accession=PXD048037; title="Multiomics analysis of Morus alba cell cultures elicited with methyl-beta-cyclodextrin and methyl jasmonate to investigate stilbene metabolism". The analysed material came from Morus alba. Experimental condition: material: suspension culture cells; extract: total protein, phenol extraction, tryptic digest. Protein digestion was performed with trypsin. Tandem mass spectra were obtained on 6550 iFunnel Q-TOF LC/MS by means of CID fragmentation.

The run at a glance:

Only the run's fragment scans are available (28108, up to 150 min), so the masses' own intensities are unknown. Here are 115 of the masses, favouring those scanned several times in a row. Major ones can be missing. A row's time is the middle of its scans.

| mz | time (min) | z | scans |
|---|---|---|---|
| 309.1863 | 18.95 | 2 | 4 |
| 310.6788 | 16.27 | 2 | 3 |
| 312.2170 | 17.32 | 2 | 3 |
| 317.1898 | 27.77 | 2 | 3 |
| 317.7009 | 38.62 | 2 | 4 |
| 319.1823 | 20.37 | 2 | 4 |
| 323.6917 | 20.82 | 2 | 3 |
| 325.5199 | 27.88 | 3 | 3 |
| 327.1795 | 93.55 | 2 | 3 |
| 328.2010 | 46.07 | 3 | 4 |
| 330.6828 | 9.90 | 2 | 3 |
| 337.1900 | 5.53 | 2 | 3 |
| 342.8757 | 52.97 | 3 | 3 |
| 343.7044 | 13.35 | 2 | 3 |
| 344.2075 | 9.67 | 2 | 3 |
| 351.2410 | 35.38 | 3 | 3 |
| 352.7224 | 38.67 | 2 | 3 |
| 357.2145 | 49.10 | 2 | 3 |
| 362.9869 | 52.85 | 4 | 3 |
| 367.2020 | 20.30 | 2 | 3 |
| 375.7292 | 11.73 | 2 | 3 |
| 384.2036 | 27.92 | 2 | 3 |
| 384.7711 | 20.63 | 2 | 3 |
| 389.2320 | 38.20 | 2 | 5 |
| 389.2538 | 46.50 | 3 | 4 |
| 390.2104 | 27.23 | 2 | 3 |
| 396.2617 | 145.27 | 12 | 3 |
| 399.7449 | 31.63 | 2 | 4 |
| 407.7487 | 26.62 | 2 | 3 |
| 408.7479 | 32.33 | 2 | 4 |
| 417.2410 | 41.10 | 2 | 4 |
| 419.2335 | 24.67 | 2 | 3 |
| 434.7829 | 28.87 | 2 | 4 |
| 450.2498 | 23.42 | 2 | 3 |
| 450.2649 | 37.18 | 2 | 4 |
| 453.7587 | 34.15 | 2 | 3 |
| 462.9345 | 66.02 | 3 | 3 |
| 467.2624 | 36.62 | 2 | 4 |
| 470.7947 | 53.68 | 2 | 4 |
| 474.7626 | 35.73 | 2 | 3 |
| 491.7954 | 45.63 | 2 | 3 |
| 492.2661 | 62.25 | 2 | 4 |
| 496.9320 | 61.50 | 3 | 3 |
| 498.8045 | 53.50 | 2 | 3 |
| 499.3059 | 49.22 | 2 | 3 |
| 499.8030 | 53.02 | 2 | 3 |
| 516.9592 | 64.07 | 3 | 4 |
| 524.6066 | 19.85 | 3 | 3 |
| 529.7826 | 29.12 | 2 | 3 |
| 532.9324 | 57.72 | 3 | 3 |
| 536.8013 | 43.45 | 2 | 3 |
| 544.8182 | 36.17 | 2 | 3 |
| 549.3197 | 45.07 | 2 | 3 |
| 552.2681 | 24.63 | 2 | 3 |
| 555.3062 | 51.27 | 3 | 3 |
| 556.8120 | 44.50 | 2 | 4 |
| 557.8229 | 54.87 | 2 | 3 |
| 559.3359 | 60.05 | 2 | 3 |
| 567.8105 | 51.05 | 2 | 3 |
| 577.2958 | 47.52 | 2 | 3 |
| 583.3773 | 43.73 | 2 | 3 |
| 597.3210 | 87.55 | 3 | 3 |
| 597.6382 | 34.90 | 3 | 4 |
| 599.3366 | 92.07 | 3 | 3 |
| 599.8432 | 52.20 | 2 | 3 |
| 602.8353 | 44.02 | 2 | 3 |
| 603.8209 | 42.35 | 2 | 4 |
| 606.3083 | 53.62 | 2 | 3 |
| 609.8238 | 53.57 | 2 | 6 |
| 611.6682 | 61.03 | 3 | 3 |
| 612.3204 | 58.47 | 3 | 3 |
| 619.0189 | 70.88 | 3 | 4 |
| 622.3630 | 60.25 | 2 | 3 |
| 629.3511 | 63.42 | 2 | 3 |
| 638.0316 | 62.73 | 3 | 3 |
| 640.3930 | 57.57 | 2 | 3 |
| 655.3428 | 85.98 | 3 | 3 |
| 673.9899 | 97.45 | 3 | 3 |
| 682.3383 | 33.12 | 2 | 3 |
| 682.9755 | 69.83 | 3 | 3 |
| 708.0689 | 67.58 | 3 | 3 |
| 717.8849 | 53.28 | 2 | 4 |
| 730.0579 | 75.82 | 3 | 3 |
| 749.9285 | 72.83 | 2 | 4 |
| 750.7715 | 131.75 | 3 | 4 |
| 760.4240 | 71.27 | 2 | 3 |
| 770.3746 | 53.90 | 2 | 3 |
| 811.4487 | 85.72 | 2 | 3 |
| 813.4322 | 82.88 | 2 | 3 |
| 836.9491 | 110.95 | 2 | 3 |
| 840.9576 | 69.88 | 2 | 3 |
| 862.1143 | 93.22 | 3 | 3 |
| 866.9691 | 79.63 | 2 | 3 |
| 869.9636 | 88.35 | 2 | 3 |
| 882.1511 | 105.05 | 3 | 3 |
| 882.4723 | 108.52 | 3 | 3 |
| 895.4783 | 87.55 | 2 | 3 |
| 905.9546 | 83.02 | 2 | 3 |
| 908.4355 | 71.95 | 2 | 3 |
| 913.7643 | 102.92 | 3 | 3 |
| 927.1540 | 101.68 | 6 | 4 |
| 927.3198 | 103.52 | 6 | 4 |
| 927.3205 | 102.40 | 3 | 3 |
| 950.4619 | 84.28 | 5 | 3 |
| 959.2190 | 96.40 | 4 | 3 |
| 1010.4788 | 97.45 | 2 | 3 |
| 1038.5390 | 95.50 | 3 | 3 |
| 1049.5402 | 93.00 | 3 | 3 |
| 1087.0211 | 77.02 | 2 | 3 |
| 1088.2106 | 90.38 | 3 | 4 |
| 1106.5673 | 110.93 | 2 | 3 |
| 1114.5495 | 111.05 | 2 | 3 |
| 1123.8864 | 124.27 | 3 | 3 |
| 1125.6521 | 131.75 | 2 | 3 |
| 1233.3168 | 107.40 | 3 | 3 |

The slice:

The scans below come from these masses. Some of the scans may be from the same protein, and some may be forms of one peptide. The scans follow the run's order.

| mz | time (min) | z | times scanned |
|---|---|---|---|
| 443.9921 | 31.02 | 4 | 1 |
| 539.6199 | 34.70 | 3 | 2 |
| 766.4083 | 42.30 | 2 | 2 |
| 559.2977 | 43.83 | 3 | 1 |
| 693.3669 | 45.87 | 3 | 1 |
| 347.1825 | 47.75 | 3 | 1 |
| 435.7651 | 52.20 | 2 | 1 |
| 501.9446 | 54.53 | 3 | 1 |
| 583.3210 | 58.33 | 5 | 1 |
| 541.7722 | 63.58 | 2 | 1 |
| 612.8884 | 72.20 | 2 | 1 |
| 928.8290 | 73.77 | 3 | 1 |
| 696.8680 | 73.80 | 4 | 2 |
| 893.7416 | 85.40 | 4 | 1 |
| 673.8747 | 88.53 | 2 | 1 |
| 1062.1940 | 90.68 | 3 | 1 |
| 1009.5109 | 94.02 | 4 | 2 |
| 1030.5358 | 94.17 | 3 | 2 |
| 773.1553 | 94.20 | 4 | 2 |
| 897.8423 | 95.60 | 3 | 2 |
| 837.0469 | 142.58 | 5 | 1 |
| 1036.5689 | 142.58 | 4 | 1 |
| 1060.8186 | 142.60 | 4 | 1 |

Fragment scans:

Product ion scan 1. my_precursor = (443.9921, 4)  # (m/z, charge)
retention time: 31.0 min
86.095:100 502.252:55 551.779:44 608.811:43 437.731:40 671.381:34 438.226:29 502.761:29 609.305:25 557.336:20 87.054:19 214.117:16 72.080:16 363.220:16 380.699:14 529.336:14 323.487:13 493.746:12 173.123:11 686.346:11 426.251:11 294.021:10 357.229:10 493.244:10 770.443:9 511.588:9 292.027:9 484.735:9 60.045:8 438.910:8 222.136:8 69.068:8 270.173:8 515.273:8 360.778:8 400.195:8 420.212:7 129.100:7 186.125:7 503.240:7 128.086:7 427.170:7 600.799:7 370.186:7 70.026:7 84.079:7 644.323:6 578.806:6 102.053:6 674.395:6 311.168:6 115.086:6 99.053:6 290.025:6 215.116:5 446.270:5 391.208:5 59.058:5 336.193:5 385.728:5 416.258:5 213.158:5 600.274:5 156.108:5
Match: RLSSINVENVESNRR
Est. probability: 90%
Protein: Fructose-bisphosphate aldolase (L484_013807, W9R450, Morus notabilis)
Matched peaks: 60.05 is immonium S, 72.08 is immonium V, 86.10 is immonium L/I, 87.05 is immonium N, 102.05 is immonium E, 214.12 is b4-NH3 2+, 270.17 is b5-H2O 2+, 336.19 is b6 2+, 357.23 is b3, 380.70 is y6 2+, 385.73 is b7 2+, 426.25 is b4-H2O, 437.73 is y7 2+, 493.24 is y8-H2O 2+, 493.75 is y8-H2O 2+ iso1, 502.25 is y8 2+, 515.27 is y4-NH3, 551.78 is y9 2+, 557.34 is b5, 608.81 is y10 2+, 644.32 is y5-NH3, 671.38 is b6, 770.44 is b7

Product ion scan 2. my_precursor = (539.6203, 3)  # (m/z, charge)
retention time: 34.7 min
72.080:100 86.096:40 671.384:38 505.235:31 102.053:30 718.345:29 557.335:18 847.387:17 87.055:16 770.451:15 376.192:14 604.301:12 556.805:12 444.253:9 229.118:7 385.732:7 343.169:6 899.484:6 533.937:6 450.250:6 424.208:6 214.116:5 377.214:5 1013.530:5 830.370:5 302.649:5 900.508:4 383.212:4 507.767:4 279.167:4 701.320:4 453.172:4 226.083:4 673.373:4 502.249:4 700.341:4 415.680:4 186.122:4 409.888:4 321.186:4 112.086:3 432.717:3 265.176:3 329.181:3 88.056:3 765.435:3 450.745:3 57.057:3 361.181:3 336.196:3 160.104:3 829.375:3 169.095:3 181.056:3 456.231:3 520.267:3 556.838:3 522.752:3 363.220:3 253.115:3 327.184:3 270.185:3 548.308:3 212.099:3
Relative to scan 1, the neutral mass is about 156.10 Da lighter. Shared peaks include scan 1's b5, b6, b6 2+, b7 and b7 2+.
Match: RLSSINVENVESNR
Est. probability: 99%
Protein: Fructose-bisphosphate aldolase (L484_013807, W9R450, Morus notabilis)
Matched peaks: 72.08 is immonium V, 86.10 is immonium L/I, 87.06 is immonium N, 102.05 is immonium E, 112.09 is immonium R-NH3, 214.12 is b4-NH3 2+, 229.12 is int(VE), 327.18 is b6-H2O 2+, 336.20 is b6 2+, 376.19 is y3, 377.21 is b7-NH3 2+, 385.73 is b7 2+, 415.68 is y7-NH3 2+, 444.25 is b4, 450.25 is b8 2+, 505.24 is y4, 533.94 is parent-NH3 3+, 556.81 is b10 2+, 557.34 is b5, 604.30 is y5, 671.38 is b6, 700.34 is y6-H2O, 701.32 is y6-NH3, 718.35 is y6, 770.45 is b7, 829.38 is y7-H2O, 830.37 is y7-NH3, 847.39 is y7, 899.48 is b8, 1013.53 is b9

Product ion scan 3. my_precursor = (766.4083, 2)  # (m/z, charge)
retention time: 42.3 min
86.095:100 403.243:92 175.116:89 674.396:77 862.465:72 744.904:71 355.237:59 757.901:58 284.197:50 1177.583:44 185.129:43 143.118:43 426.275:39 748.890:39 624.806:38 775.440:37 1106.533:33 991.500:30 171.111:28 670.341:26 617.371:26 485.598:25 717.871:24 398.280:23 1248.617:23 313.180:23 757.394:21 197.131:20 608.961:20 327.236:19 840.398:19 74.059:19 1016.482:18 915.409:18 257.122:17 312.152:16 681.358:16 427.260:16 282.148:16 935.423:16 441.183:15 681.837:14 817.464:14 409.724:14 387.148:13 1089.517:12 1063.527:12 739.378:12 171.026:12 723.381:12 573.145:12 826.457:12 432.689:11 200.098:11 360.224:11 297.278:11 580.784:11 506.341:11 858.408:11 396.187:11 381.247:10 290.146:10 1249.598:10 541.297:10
Match: GILAADESTGTIGK(+43.01)R
Est. probability: 70%
Runners-up: other, probability 30%
Protein: Fructose-bisphosphate aldolase (L484_013807, W9R450, Morus notabilis), if the peptide is right
Matched peaks: 74.06 is immonium T, 86.10 is immonium L/I, 143.12 is a2, 171.11 is b2, 175.12 is y1, 185.13 is int(LA), 284.20 is b3, 327.24 is a4, 355.24 is b4, 387.15 is int(AADE), 403.24 is y3, 426.28 is b5, 541.30 is b6, 580.78 is y11-NH3 2+, 617.37 is y5, 624.81 is y12 2+, 670.34 is b7, 674.40 is y6, 681.36 is y13 2+, 757.39 is parent-H2O 2+, 757.90 is parent-NH3 2+, 775.44 is y7, 840.40 is b9-H2O, 858.41 is b9, 862.47 is y8, 991.50 is y9, 1016.48 is b11, 1089.52 is y10-NH3, 1106.53 is y10, 1177.58 is y11, 1248.62 is y12

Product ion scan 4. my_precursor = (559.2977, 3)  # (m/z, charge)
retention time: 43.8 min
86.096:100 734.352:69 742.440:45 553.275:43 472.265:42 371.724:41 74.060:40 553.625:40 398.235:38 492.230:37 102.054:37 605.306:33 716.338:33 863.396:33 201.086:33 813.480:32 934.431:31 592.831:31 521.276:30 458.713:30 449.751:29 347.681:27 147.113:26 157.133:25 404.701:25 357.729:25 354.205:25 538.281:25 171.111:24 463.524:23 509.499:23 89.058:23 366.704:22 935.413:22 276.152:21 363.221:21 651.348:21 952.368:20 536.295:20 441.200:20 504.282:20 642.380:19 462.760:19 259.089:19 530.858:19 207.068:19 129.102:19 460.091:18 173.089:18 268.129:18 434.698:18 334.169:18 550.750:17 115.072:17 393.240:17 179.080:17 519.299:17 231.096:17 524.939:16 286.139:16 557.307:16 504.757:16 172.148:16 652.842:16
Match: K(+43.01)KLDLTAEELSEEK
Est. probability: 40%
Runners-up: KK(+43.01)LDLTAEELSEEK, probability 30%; (+43.01)-KKLDLTAEELSEEK, probability 5%; other, probability 25%
Same sequence; the site is what is uncertain.
Protein: Malate dehydrogenase (L484_021433, W9RPQ1, Morus notabilis), if the peptide is right
Matched peaks, assuming the first: 74.06 is y1 2+, 86.10 is immonium L/I, 102.05 is immonium E, 129.10 is y1-H2O, 147.11 is y1, 201.09 is int(AE), 231.10 is int(EE-CO), 259.09 is int(EE), 276.15 is y2, 371.72 is b6 2+, 398.24 is b7-H2O 2+, 458.71 is y8-H2O 2+, 462.76 is b8-H2O 2+, 492.23 is y4, 536.30 is b9 2+, 553.63 is parent-NH3 3+, 592.83 is b10 2+, 605.31 is y5, 716.34 is y6-H2O, 734.35 is y6, 742.44 is b6, 813.48 is b7, 863.40 is y7, 934.43 is y8

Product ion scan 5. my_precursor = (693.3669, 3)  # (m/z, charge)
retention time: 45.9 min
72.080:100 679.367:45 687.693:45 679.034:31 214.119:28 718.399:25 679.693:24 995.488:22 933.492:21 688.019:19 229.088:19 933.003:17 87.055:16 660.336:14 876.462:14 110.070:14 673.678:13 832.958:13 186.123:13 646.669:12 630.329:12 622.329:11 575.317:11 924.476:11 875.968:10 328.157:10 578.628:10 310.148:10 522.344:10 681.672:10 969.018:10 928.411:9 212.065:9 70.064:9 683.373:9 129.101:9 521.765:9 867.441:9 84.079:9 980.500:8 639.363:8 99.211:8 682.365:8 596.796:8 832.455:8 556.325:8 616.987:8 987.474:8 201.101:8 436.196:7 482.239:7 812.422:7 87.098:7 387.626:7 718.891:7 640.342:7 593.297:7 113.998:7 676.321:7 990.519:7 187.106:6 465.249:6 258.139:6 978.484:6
Match: VNNSGK(+43.01)ASALIQHEWRPK
Est. probability: 40%
Runners-up: other, probability 60%
Protein: Mitochondrial outer membrane protein porin of 36 kDa (L484_021090, W9R9M3, Morus notabilis), if the peptide is right
Matched peaks: 70.06 is immonium P, 72.08 is immonium V, 84.08 is immonium K-NH3, 87.06 is immonium N, 110.07 is immonium H, 129.10 is y1-H2O, 186.12 is a2, 214.12 is b2, 310.15 is b3-H2O, 328.16 is b3, 482.24 is y7-NH3 2+, 622.33 is y16 3+, 639.36 is y10 2+, 682.37 is b13 2+, 687.69 is parent-NH3 3+, 718.40 is y12 2+, 832.46 is y14 2+, 832.96 is y14 2+ iso1, 867.44 is y15-NH3 2+, 875.97 is y15 2+, 876.46 is y15 2+ iso1, 924.48 is y16-NH3 2+, 933.00 is y16 2+, 980.50 is y7

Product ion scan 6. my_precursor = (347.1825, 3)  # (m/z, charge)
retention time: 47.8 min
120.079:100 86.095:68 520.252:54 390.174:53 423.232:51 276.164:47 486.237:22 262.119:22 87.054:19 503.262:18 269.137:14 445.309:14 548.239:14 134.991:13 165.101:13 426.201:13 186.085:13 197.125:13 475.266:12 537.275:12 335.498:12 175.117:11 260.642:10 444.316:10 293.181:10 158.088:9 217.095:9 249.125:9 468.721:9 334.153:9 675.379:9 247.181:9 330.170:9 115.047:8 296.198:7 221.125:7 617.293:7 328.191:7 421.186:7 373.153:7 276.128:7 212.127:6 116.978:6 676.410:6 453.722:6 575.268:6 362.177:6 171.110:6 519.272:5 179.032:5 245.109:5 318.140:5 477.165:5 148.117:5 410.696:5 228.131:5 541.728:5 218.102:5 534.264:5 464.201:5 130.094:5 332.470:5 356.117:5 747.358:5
Match: FNAGLNFTR
Est. probability: 99%
Protein: Mitochondrial outer membrane protein porin of 36 kDa (L484_021090, W9R9M3, Morus notabilis)
Matched peaks: 86.10 is immonium L/I, 87.05 is immonium N, 120.08 is immonium F, 158.09 is y1-NH3, 171.11 is int(GL), 175.12 is y1, 186.09 is int(NA), 228.13 is int(LN), 262.12 is b2, 269.14 is y4 2+, 276.16 is y2, 362.18 is a4, 373.15 is b4-NH3, 390.17 is b4, 423.23 is y3, 475.27 is a5, 486.24 is b5-NH3, 503.26 is b5, 519.27 is y4-H2O, 520.25 is y4-NH3, 537.28 is y4, 617.29 is b6

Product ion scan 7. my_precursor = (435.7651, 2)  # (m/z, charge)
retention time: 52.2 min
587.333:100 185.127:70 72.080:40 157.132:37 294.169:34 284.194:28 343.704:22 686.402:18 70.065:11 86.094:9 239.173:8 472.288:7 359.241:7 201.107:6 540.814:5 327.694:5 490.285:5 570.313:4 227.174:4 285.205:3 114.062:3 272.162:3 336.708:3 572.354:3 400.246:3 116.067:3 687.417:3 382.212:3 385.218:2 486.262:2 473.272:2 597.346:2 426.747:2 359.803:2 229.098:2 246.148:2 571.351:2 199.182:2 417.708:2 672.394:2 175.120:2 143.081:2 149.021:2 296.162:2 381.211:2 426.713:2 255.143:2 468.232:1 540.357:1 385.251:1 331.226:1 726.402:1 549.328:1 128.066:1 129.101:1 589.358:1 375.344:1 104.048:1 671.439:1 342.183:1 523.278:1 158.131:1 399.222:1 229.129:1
Match: ALVPMIAR
Est. probability: 99%
Protein: Malate dehydrogenase (L484_021433, W9RPQ1, Morus notabilis)
Matched peaks: 70.07 is immonium P, 72.08 is immonium V, 86.09 is immonium L/I, 157.13 is a2, 175.12 is y1, 185.13 is b2, 229.13 is y2-NH3, 284.19 is b3, 294.17 is y5 2+, 342.18 is int(PMI), 343.70 is y6 2+, 359.24 is y3, 400.25 is y7 2+, 490.29 is y4, 570.31 is y5-NH3, 587.33 is y5, 686.40 is y6

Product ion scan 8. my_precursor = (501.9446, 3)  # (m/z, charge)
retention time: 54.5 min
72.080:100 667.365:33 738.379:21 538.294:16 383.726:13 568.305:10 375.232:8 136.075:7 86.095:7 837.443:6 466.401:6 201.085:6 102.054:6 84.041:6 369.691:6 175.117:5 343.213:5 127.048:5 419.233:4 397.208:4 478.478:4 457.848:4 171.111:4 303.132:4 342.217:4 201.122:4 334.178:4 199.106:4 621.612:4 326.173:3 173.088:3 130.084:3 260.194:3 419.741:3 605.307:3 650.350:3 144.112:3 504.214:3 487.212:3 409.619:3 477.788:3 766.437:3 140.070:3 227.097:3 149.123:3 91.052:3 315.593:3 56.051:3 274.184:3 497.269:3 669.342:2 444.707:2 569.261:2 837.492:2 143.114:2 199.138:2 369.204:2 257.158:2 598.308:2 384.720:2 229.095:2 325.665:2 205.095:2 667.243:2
Match: K(+43.01)VAPEVVAEYTVR
Est. probability: 85%
Runners-up: (+43.01)-KVAPEVVAEYTVR, probability 5%
Same sequence; the site is what is uncertain.
Protein: a variant or close relative of Fructose-bisphosphate aldolase (L484_013807, W9R450, Morus notabilis)
Matched peaks, assuming the first: 72.08 is immonium V, 102.05 is immonium E, 136.08 is immonium Y, 144.11 is a1, 171.11 is int(VA), 175.12 is y1, 201.09 is int(AE), 201.12 is int(TV), 257.16 is y2-NH3, 274.18 is y2, 325.67 is y5-NH3 2+, 334.18 is y5 2+, 342.22 is b3, 369.69 is y6 2+, 375.23 is y3, 383.73 is b7 2+, 397.21 is int(VAPE), 419.23 is y7 2+, 538.29 is y4, 568.31 is b5, 650.35 is b6-NH3, 667.37 is b6, 738.38 is y6, 766.44 is b7, 837.44 is y7, 837.49 is b8

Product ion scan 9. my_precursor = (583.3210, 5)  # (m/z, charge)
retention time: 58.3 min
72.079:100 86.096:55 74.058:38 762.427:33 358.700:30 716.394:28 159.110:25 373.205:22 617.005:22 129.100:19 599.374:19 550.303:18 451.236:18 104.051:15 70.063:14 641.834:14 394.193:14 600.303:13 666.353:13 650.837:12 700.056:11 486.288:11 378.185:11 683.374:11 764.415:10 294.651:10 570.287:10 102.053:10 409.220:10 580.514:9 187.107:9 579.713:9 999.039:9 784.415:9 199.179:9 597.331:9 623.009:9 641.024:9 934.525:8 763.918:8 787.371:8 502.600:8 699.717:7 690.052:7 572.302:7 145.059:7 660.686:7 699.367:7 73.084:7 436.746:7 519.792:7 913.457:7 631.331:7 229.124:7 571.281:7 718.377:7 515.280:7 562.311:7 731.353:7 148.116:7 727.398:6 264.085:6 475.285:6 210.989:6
Match: ALNDHHVLLEGTLLKPNMVTPGSEAKK
Est. probability: 90%
Protein: Fructose-bisphosphate aldolase (L484_013807, W9R450, Morus notabilis)
Matched peaks: 70.06 is immonium P, 72.08 is immonium V, 73.08 is immonium V iso1, 74.06 is y1 2+, 86.10 is immonium L/I, 102.05 is immonium E, 104.05 is immonium M, 129.10 is y1-H2O, 145.06 is int(GS), 358.70 is y7 2+, 394.19 is b7 2+, 409.22 is y8 2+, 475.29 is y4, 515.28 is y10-H2O 2+, 562.31 is y5, 570.29 is int(PGSEAK), 572.30 is y11-H2O 2+, 579.71 is parent-H2O 5+, 600.30 is b11 2+, 641.83 is b12-H2O 2+, 650.84 is b12 2+, 666.35 is b18 3+, 699.37 is y7-NH3, 716.39 is y7, 763.92 is b14 2+, 764.42 is b14 2+ iso1, 784.42 is b22 3+, 787.37 is b7, 999.04 is b18 2+

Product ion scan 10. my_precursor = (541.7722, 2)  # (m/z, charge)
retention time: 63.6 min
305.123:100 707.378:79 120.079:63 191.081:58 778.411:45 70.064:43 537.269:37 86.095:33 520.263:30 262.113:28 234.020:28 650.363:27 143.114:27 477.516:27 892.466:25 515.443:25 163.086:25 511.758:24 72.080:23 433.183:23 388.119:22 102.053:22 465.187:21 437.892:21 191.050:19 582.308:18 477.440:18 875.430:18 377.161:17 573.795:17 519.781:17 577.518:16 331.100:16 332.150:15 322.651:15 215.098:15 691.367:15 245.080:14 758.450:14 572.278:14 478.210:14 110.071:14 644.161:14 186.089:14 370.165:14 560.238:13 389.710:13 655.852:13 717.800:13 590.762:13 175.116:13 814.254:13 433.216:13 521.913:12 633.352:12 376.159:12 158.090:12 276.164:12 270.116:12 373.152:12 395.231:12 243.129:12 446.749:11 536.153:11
Against scan 6, the neutral mass is about 43.00 Da heavier. Recurring here: scan 6's y1, y2 and y4. Moved by the same mass: scan 6's b2 to 305.12, b4 to 433.18.
Match: (+43.01)-FNAGLNFTR
Est. probability: 90%
Protein: Mitochondrial outer membrane protein porin of 36 kDa (L484_021090, W9R9M3, Morus notabilis)
Matched peaks: 86.10 is immonium L/I, 120.08 is immonium F, 158.09 is y1-NH3, 163.09 is a1, 175.12 is y1, 191.08 is b1, 276.16 is y2, 305.12 is b2, 376.16 is b3, 389.71 is y7 2+, 433.18 is b4, 537.27 is y4, 650.36 is y5, 707.38 is y6, 778.41 is y7, 875.43 is y8-NH3, 892.47 is y8

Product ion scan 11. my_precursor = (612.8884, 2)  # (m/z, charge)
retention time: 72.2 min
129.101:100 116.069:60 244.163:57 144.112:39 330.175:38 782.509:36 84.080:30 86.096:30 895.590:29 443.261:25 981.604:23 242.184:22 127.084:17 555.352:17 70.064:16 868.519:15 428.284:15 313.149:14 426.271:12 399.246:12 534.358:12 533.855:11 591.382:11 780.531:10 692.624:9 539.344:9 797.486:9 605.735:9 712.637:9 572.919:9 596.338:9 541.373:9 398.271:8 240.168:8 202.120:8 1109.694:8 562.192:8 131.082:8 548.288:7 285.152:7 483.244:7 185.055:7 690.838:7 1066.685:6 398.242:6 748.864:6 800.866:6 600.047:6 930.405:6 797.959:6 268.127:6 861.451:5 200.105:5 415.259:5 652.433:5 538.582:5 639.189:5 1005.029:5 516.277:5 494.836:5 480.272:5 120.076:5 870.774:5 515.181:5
Match: (+43.01)-SAKIGLALALKP
Est. probability: 50%
Runners-up: SAK(+43.01)IGLALALKP, probability 35%; other, probability 15%
Same sequence; the site is what is uncertain.
Protein: Mitochondrial outer membrane protein porin of 36 kDa (L484_021090, W9R9M3, Morus notabilis)
Matched peaks, assuming the first: 70.06 is immonium P, 84.08 is immonium K-NH3, 86.10 is immonium L/I, 116.07 is y1, 242.18 is int(KI), 244.16 is y2, 313.15 is b3-NH3, 330.18 is b3, 399.25 is b8 2+, 428.28 is y4, 443.26 is b4, 539.34 is y11-NH3 2+, 541.37 is y5, 555.35 is b11 2+, 596.34 is b6-NH3, 782.51 is y8, 797.49 is b8, 868.52 is b9, 895.59 is y9, 981.60 is b10, 1109.69 is b11

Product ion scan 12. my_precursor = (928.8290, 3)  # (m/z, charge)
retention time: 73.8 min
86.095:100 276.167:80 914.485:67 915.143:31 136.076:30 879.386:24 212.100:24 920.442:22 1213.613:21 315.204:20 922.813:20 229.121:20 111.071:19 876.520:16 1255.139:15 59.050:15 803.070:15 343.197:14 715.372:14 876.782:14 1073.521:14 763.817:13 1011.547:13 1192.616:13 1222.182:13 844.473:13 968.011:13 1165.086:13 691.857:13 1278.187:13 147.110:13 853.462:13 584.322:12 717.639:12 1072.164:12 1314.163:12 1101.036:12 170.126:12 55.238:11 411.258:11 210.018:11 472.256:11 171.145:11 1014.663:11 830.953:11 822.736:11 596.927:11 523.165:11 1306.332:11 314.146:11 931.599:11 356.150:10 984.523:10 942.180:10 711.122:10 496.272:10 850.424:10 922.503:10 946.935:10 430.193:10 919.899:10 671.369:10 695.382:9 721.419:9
Match: ASALIQHEWRPK(+43.01)SLFTISGEVDTR
Est. probability: 30%
Runners-up: other, probability 70%
Protein: Mitochondrial outer membrane protein porin of 36 kDa (L484_021090, W9R9M3, Morus notabilis), if the peptide is right
Matched peaks: 86.10 is immonium L/I, 212.10 is b3-H2O, 276.17 is y2, 315.20 is a4, 343.20 is b4, 472.26 is y4-H2O, 830.95 is b14 2+, 922.81 is parent-H2O 3+, 968.01 is y16 2+, 1011.55 is b17 2+, 1165.09 is y19 2+, 1192.62 is b10, 1255.14 is b22 2+, 1278.19 is y21 2+

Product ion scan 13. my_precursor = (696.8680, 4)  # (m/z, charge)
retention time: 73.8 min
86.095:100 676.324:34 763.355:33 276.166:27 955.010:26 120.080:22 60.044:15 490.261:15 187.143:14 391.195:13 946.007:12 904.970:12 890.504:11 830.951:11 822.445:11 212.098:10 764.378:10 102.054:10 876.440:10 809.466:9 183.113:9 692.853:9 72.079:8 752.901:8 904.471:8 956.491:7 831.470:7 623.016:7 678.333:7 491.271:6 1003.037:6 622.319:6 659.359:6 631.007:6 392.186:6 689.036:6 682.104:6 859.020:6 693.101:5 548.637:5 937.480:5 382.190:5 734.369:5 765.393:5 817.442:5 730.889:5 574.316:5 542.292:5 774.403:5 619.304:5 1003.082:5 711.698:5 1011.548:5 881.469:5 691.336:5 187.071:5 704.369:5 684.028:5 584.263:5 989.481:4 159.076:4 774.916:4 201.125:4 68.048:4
Match: ASALIQHEWRPK(+43.01)SLFTISGEVDTR
Est. probability: 75%
Runners-up: other, probability 25%
Protein: Mitochondrial outer membrane protein porin of 36 kDa (L484_021090, W9R9M3, Morus notabilis), if the peptide is right
Matched peaks: 60.04 is immonium S, 72.08 is immonium V, 86.10 is immonium L/I, 102.05 is immonium E, 120.08 is immonium F, 159.08 is b2, 187.07 is int(GE), 276.17 is y2, 391.20 is y3, 490.26 is y4, 619.30 is y5, 676.32 is y6, 704.37 is b7-NH3, 730.89 is b12 2+, 734.37 is y18 3+, 763.36 is y7, 765.39 is b13-H2O 2+, 774.40 is b13 2+, 830.95 is b14 2+, 876.44 is y8, 946.01 is b16-H2O 2+, 955.01 is b16 2+, 1003.04 is b17-NH3 2+, 1011.55 is b17 2+

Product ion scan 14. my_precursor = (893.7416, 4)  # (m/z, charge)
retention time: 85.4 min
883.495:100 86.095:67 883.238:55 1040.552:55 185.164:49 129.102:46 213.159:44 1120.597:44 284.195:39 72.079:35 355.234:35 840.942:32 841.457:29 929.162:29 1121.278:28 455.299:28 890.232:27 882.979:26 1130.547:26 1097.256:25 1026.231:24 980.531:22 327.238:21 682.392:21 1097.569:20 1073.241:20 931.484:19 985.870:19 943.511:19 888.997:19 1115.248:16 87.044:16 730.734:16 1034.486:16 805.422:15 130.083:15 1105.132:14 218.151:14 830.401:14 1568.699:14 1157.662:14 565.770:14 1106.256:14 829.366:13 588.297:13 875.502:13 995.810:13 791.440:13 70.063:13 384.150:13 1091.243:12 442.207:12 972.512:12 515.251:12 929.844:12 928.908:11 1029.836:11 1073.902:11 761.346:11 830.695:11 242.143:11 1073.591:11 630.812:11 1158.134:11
Match: VLAAVYK(+43.01)ALNDHHVLLEGTLLKPNMVTPGSEAK
Est. probability: 25%
Runners-up: VLAAVYKALNDHHVLLEGTLLK(+43.01)PNMVTPGSEAK, probability 10%; other, probability 65%
Same sequence; the site is what is uncertain.
Protein: Fructose-bisphosphate aldolase (L484_013807, W9R450, Morus notabilis), if the peptide is right
Matched peaks, assuming the first: 70.06 is immonium P, 72.08 is immonium V, 86.10 is immonium L/I, 129.10 is y1-H2O, 185.16 is a2, 213.16 is b2, 218.15 is y2, 284.20 is b3, 327.24 is a4, 355.23 is b4, 565.77 is y11 2+, 588.30 is y6, 985.87 is y27 3+, 1040.55 is y20-NH3 2+, 1073.24 is y29 3+, 1120.60 is y31 3+, 1130.55 is y11, 1157.66 is b21 2+

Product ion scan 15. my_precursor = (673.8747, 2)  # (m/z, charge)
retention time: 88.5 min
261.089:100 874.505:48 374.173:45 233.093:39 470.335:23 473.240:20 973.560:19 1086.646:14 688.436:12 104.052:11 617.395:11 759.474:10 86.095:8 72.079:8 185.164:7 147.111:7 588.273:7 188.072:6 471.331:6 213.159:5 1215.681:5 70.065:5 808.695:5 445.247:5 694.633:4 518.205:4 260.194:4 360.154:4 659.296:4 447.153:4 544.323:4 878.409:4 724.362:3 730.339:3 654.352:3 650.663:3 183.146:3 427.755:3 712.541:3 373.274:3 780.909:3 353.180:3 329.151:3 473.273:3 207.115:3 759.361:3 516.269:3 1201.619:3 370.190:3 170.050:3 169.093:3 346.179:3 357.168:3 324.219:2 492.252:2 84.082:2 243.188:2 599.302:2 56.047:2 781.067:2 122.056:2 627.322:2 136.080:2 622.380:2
Match: MELVDAAFPLLK
Est. probability: 99%
Protein: Malate dehydrogenase (L484_021433, W9RPQ1, Morus notabilis)
Matched peaks: 70.07 is immonium P, 72.08 is immonium V, 86.10 is immonium L/I, 104.05 is immonium M, 147.11 is y1, 185.16 is int(LV-CO), 213.16 is int(LV), 233.09 is a2, 260.19 is y2, 261.09 is b2, 346.18 is a3, 373.27 is y3, 374.17 is b3, 445.25 is a4, 470.34 is y4, 473.24 is b4, 588.27 is b5, 617.40 is y5, 659.30 is b6, 688.44 is y6, 730.34 is b7, 759.47 is y7, 874.51 is y8, 973.56 is y9, 1086.65 is y10, 1215.68 is y11

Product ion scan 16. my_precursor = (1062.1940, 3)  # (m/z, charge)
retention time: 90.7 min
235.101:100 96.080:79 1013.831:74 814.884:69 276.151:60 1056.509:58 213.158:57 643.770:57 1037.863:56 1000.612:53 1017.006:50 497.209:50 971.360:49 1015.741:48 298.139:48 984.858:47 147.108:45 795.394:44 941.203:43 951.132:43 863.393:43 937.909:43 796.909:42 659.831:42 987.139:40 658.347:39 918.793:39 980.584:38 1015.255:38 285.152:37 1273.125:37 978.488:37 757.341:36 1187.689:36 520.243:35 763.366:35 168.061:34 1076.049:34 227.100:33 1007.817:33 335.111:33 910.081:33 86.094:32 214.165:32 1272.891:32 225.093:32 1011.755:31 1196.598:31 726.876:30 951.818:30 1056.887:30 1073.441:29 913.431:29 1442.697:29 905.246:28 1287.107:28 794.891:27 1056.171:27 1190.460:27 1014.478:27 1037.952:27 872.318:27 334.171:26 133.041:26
Match: no reliable match

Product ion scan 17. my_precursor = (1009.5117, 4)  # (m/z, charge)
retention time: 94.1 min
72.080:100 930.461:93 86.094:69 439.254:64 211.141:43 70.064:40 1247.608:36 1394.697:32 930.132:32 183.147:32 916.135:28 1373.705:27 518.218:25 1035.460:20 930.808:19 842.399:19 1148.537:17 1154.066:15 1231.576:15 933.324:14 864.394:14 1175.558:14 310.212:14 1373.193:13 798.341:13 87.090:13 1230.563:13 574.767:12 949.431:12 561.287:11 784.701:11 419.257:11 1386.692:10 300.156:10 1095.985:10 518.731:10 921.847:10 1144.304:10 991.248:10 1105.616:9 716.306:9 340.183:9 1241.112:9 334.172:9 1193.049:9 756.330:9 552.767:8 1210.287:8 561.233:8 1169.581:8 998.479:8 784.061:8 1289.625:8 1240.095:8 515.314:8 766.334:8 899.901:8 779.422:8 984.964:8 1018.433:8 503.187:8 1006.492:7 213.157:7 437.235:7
Match: YAVIC(+57.02)QENGLVPIVEPEILVDGPHDIEK(+43.01)C(+57.02)AEVTER
Est. probability: 25%
Runners-up: other, probability 75%
Protein: Fructose-bisphosphate aldolase (L484_013807, W9R450, Morus notabilis), if the peptide is right
Matched peaks: 70.06 is immonium P, 72.08 is immonium V, 86.09 is immonium L/I, 213.16 is int(VI), 300.16 is int(AEV), 310.21 is int(LVP), 334.17 is b3, 439.25 is int(PIVE), 784.06 is y20 3+, 842.40 is y14 2+, 864.39 is b7, 899.90 is y15 2+, 930.13 is y24 3+, 930.46 is y24 3+ iso1, 949.43 is y16 2+, 1018.43 is b9-NH3, 1035.46 is b9, 1148.54 is b10, 1175.56 is y20 2+, 1230.56 is b11-NH3, 1231.58 is y21-NH3 2+, 1240.10 is y21 2+, 1247.61 is b11, 1289.63 is y22 2+, 1394.70 is y24 2+

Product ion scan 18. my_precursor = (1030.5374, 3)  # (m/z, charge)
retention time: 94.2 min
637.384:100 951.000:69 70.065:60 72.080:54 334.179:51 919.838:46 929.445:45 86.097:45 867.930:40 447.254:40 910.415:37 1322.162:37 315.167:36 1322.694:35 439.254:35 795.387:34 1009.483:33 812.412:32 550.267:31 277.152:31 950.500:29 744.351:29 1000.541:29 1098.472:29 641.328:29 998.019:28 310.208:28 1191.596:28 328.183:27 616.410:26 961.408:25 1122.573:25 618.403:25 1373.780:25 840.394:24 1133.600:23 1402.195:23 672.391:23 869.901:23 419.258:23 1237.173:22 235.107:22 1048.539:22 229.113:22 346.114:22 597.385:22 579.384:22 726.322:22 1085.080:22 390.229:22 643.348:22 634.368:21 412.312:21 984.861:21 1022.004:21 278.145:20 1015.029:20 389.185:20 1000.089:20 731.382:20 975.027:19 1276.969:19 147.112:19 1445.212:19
Match: YAVICQENGLVPIVEPEILVDGPHDIEK
Est. probability: 90%
Protein: Fructose-bisphosphate aldolase (L484_013807, W9R450, Morus notabilis)
Matched peaks: 70.07 is immonium P, 72.08 is immonium V, 86.10 is immonium L/I, 147.11 is y1, 235.11 is b2, 310.21 is int(LVP), 328.18 is int(LVD), 334.18 is b3, 439.25 is int(PIVE), 447.25 is b4, 550.27 is b5, 641.33 is y5, 731.38 is y13 2+, 795.39 is y7, 910.42 is y8, 950.50 is y17 2+, 961.41 is b9-NH3, 1009.48 is y9, 1085.08 is y20 2+, 1122.57 is y10, 1133.60 is y21-NH3 2+, 1322.16 is y24 2+

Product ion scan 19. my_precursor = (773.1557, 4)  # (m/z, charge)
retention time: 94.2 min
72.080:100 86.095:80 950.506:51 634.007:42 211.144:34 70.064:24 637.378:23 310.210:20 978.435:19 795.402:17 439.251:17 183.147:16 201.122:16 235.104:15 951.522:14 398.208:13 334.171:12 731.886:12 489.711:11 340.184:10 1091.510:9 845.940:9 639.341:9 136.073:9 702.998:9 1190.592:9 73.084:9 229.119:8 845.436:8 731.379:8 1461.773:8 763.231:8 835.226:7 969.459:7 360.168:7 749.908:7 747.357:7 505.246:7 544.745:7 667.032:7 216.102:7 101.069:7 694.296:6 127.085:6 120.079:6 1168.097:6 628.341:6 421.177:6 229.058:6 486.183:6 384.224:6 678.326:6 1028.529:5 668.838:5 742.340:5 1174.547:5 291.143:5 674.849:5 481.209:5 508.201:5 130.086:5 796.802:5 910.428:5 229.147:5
Same neutral mass as scan 18, in a different charge state and at about the same time. Recurring here: scan 18's b2, b3, y7, y8, y13 2+ and y17 2+.
Match: YAVICQENGLVPIVEPEILVDGPHDIEK
Est. probability: 90%
Protein: Fructose-bisphosphate aldolase (L484_013807, W9R450, Morus notabilis)
Matched peaks: 70.06 is immonium P, 72.08 is immonium V, 73.08 is immonium V iso1, 86.10 is immonium L/I, 130.09 is y1-NH3, 136.07 is immonium Y, 183.15 is int(PI-CO), 201.12 is int(VE-CO), 211.14 is int(PI), 229.12 is int(VE), 235.10 is b2, 310.21 is int(LVP), 334.17 is b3, 340.18 is int(PEI), 384.22 is int(NGLV), 398.21 is y7 2+, 505.25 is y9 2+, 634.01 is y17 3+, 667.03 is y18 3+, 678.33 is b6, 731.38 is y13 2+, 731.89 is y13 2+ iso1, 795.40 is y7, 845.44 is y15 2+, 845.94 is y15 2+ iso1, 910.43 is y8, 950.51 is y17 2+, 978.44 is b9, 1091.51 is b10, 1190.59 is b11, 1461.77 is y13

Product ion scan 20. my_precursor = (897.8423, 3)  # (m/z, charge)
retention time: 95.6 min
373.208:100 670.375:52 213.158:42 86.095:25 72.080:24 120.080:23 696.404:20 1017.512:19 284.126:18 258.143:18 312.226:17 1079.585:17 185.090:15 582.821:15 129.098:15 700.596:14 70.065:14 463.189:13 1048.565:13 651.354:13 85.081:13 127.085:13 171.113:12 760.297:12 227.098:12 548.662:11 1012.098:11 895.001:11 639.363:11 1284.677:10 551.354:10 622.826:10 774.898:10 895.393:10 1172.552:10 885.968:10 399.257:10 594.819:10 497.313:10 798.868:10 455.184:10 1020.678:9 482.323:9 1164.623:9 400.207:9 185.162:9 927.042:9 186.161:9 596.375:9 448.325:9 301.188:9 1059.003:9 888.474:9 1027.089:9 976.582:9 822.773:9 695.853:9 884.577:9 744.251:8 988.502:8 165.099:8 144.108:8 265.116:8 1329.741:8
Match: VLVVANPANTNALILK(+43.01)EFAPSIPEK
Est. probability: 40%
Runners-up: other, probability 60%
Protein: Malate dehydrogenase (L484_021433, W9RPQ1, Morus notabilis), if the peptide is right
Matched peaks: 70.07 is immonium P, 72.08 is immonium V, 86.10 is immonium L/I, 120.08 is immonium F, 171.11 is int(VA), 185.09 is int(PS), 185.16 is a2, 213.16 is b2, 258.14 is y2-H2O, 312.23 is b3, 373.21 is y3, 482.32 is b5, 594.82 is y10 2+, 596.38 is b6, 651.35 is y11 2+, 670.38 is y6, 888.47 is y8, 1017.51 is y9, 1048.57 is y19 2+, 1164.62 is b12, 1284.68 is y11-NH3

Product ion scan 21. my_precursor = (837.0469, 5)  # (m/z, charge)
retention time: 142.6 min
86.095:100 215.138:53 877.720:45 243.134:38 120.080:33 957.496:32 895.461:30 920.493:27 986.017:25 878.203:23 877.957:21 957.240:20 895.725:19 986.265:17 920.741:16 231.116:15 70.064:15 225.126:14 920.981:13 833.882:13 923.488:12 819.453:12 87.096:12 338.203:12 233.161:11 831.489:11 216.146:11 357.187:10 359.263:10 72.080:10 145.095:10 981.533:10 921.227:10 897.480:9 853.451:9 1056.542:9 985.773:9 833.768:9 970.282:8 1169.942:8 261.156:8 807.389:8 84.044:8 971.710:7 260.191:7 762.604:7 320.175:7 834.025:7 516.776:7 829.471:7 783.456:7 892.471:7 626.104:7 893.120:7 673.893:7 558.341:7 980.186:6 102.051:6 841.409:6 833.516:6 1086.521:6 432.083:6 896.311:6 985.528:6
Match: unassigned

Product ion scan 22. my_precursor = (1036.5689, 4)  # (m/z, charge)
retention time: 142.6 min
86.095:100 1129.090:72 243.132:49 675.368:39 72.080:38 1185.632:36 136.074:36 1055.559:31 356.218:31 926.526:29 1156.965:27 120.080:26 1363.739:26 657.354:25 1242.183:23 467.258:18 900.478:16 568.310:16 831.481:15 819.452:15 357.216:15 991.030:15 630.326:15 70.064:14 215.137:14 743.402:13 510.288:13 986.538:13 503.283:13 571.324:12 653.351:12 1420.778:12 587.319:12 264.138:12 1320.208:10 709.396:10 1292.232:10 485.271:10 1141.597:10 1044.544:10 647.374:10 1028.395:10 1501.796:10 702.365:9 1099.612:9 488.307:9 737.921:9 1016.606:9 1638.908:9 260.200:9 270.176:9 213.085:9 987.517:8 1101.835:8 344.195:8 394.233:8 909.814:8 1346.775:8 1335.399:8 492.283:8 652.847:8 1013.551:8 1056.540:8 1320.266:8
Match: ELLFTAPGALQYLSGVILFEETLYQSTAAGKPFVEVLK
Est. probability: 99%
Protein: a variant or close relative of Fructose-bisphosphate aldolase (L484_013807, W9R450, Morus notabilis)
Matched peaks: 70.06 is immonium P, 72.08 is immonium V, 86.10 is immonium L/I, 120.08 is immonium F, 136.07 is immonium Y, 215.14 is a2, 243.13 is b2, 260.20 is y2, 344.20 is int(PFV), 356.22 is b3, 357.22 is int(LSGV), 467.26 is int(PGALQ), 485.27 is b4-H2O, 488.31 is y4, 492.28 is y14 3+, 503.28 is b4, 571.32 is y11-NH3 2+, 630.33 is int(PGALQY), 647.37 is a6, 657.35 is b6-H2O, 675.37 is b6, 737.92 is y14 2+, 819.45 is y15 2+, 900.48 is b9, 926.53 is y17 2+, 991.03 is y18 2+, 1013.55 is b10, 1016.61 is y9, 1055.56 is y19 2+, 1129.09 is y20 2+, 1156.97 is y32 3+, 1185.63 is y21 2+, 1242.18 is y22 2+, 1320.21 is y24 2+, 1346.78 is y13, 1363.74 is y25 2+, 1501.80 is y27 2+

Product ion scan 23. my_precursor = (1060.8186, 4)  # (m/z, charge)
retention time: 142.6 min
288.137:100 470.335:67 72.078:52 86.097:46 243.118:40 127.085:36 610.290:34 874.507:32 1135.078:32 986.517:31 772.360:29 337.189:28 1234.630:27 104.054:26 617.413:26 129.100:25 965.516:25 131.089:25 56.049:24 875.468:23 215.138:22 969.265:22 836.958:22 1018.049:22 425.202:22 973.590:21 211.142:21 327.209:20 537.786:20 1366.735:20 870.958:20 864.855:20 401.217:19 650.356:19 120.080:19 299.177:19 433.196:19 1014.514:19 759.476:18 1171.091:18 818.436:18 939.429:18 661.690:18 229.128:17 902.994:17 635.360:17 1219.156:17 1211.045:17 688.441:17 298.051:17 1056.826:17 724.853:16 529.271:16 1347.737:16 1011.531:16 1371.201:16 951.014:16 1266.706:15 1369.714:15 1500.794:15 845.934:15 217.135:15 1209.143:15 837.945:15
Match: GVMLGADQPVILHMLDIPPAAEALNGVK(+43.01)MELVDAAFPLLK
Est. probability: 25%
Runners-up: other, probability 75%
Protein: Malate dehydrogenase (L484_021433, W9RPQ1, Morus notabilis), if the peptide is right
Matched peaks: 72.08 is immonium V, 86.10 is immonium L/I, 104.05 is immonium M, 120.08 is immonium F, 288.14 is b3, 337.19 is int(PPAA), 401.22 is b4, 470.34 is y4, 529.27 is b6, 617.41 is y5, 688.44 is y6, 759.48 is y7, 772.36 is b8, 845.93 is b16 2+, 874.51 is y8, 951.01 is b18 2+, 965.52 is b28 3+, 973.59 is y9, 1135.08 is b22 2+, 1219.16 is y23 2+, 1266.71 is y24-H2O 2+, 1500.79 is y13-NH3

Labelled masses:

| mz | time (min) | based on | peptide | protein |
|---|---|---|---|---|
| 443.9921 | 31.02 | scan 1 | RLSSINVENVESNRR | Fructose-bisphosphate aldolase (W9R450) |
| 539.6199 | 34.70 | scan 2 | RLSSINVENVESNR | Fructose-bisphosphate aldolase (W9R450) |
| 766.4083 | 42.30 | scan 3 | GILAADESTGTIGK(+43.01)R (uncertain) | Fructose-bisphosphate aldolase (W9R450), if the peptide is right |
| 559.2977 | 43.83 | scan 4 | K(+43.01)KLDLTAEELSEEK (only a guess) | Malate dehydrogenase (W9RPQ1), if the peptide is right |
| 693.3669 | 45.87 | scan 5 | VNNSGK(+43.01)ASALIQHEWRPK (only a guess) | Mitochondrial outer membrane protein porin of 36 kDa (W9R9M3), if the peptide is right |
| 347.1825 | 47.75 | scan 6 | FNAGLNFTR | Mitochondrial outer membrane protein porin of 36 kDa (W9R9M3) |
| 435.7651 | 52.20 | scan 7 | ALVPMIAR | Malate dehydrogenase (W9RPQ1) |
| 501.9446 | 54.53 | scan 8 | K(+43.01)VAPEVVAEYTVR (site uncertain) | a variant or close relative of Fructose-bisphosphate aldolase (W9R450) |
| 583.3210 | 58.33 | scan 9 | ALNDHHVLLEGTLLKPNMVTPGSEAKK | Fructose-bisphosphate aldolase (W9R450) |
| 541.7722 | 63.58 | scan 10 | (+43.01)-FNAGLNFTR | Mitochondrial outer membrane protein porin of 36 kDa (W9R9M3) |
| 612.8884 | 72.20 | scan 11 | (+43.01)-SAKIGLALALKP (site uncertain) | Mitochondrial outer membrane protein porin of 36 kDa (W9R9M3) |
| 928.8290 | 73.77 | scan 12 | ASALIQHEWRPK(+43.01)SLFTISGEVDTR (only a guess) | Mitochondrial outer membrane protein porin of 36 kDa (W9R9M3), if the peptide is right |
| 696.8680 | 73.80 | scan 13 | ASALIQHEWRPK(+43.01)SLFTISGEVDTR (uncertain) | Mitochondrial outer membrane protein porin of 36 kDa (W9R9M3), if the peptide is right |
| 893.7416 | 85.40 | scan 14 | VLAAVYK(+43.01)ALNDHHVLLEGTLLKPNMVTPGSEAK (only a guess) | Fructose-bisphosphate aldolase (W9R450), if the peptide is right |
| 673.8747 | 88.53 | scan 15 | MELVDAAFPLLK | Malate dehydrogenase (W9RPQ1) |
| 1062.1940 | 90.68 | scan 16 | not assigned | - |
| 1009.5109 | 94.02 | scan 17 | YAVIC(+57.02)QENGLVPIVEPEILVDGPHDIEK(+43.01)C(+57.02)AEVTER (only a guess) | Fructose-bisphosphate aldolase (W9R450), if the peptide is right |
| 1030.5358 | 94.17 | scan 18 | YAVICQENGLVPIVEPEILVDGPHDIEK | Fructose-bisphosphate aldolase (W9R450) |
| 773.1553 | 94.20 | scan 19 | YAVICQENGLVPIVEPEILVDGPHDIEK | Fructose-bisphosphate aldolase (W9R450) |
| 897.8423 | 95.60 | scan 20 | VLVVANPANTNALILK(+43.01)EFAPSIPEK (only a guess) | Malate dehydrogenase (W9RPQ1), if the peptide is right |
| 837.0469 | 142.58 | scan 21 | not assigned | - |
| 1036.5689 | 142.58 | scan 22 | ELLFTAPGALQYLSGVILFEETLYQSTAAGKPFVEVLK | a variant or close relative of Fructose-bisphosphate aldolase (W9R450) |
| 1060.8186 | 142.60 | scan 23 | GVMLGADQPVILHMLDIPPAAEALNGVK(+43.01)MELVDAAFPLLK (only a guess) | Malate dehydrogenase (W9RPQ1), if the peptide is right |

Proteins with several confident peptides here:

- Scans 1, 2, 8, 9, 18, 19 and 22: 6 peptides of Fructose-bisphosphate aldolase (L484_013807, W9R450, Morus notabilis) or of its close relatives. Scans 3, 14 and 17 may belong here too.
- Scans 6, 10 and 11: 2 peptides of Mitochondrial outer membrane protein porin of 36 kDa (L484_021090, W9R9M3, Morus notabilis). These scans cover residues 158-166 and 265-276 of its 276 residues. Scans 5, 12 and 13 may belong here too.
- Scans 7 and 15: 2 peptides of Malate dehydrogenase (L484_021433, W9RPQ1, Morus notabilis). These scans cover residues 21-28 and 57-68 of its 333 residues. Scans 4, 20 and 23 may belong here too.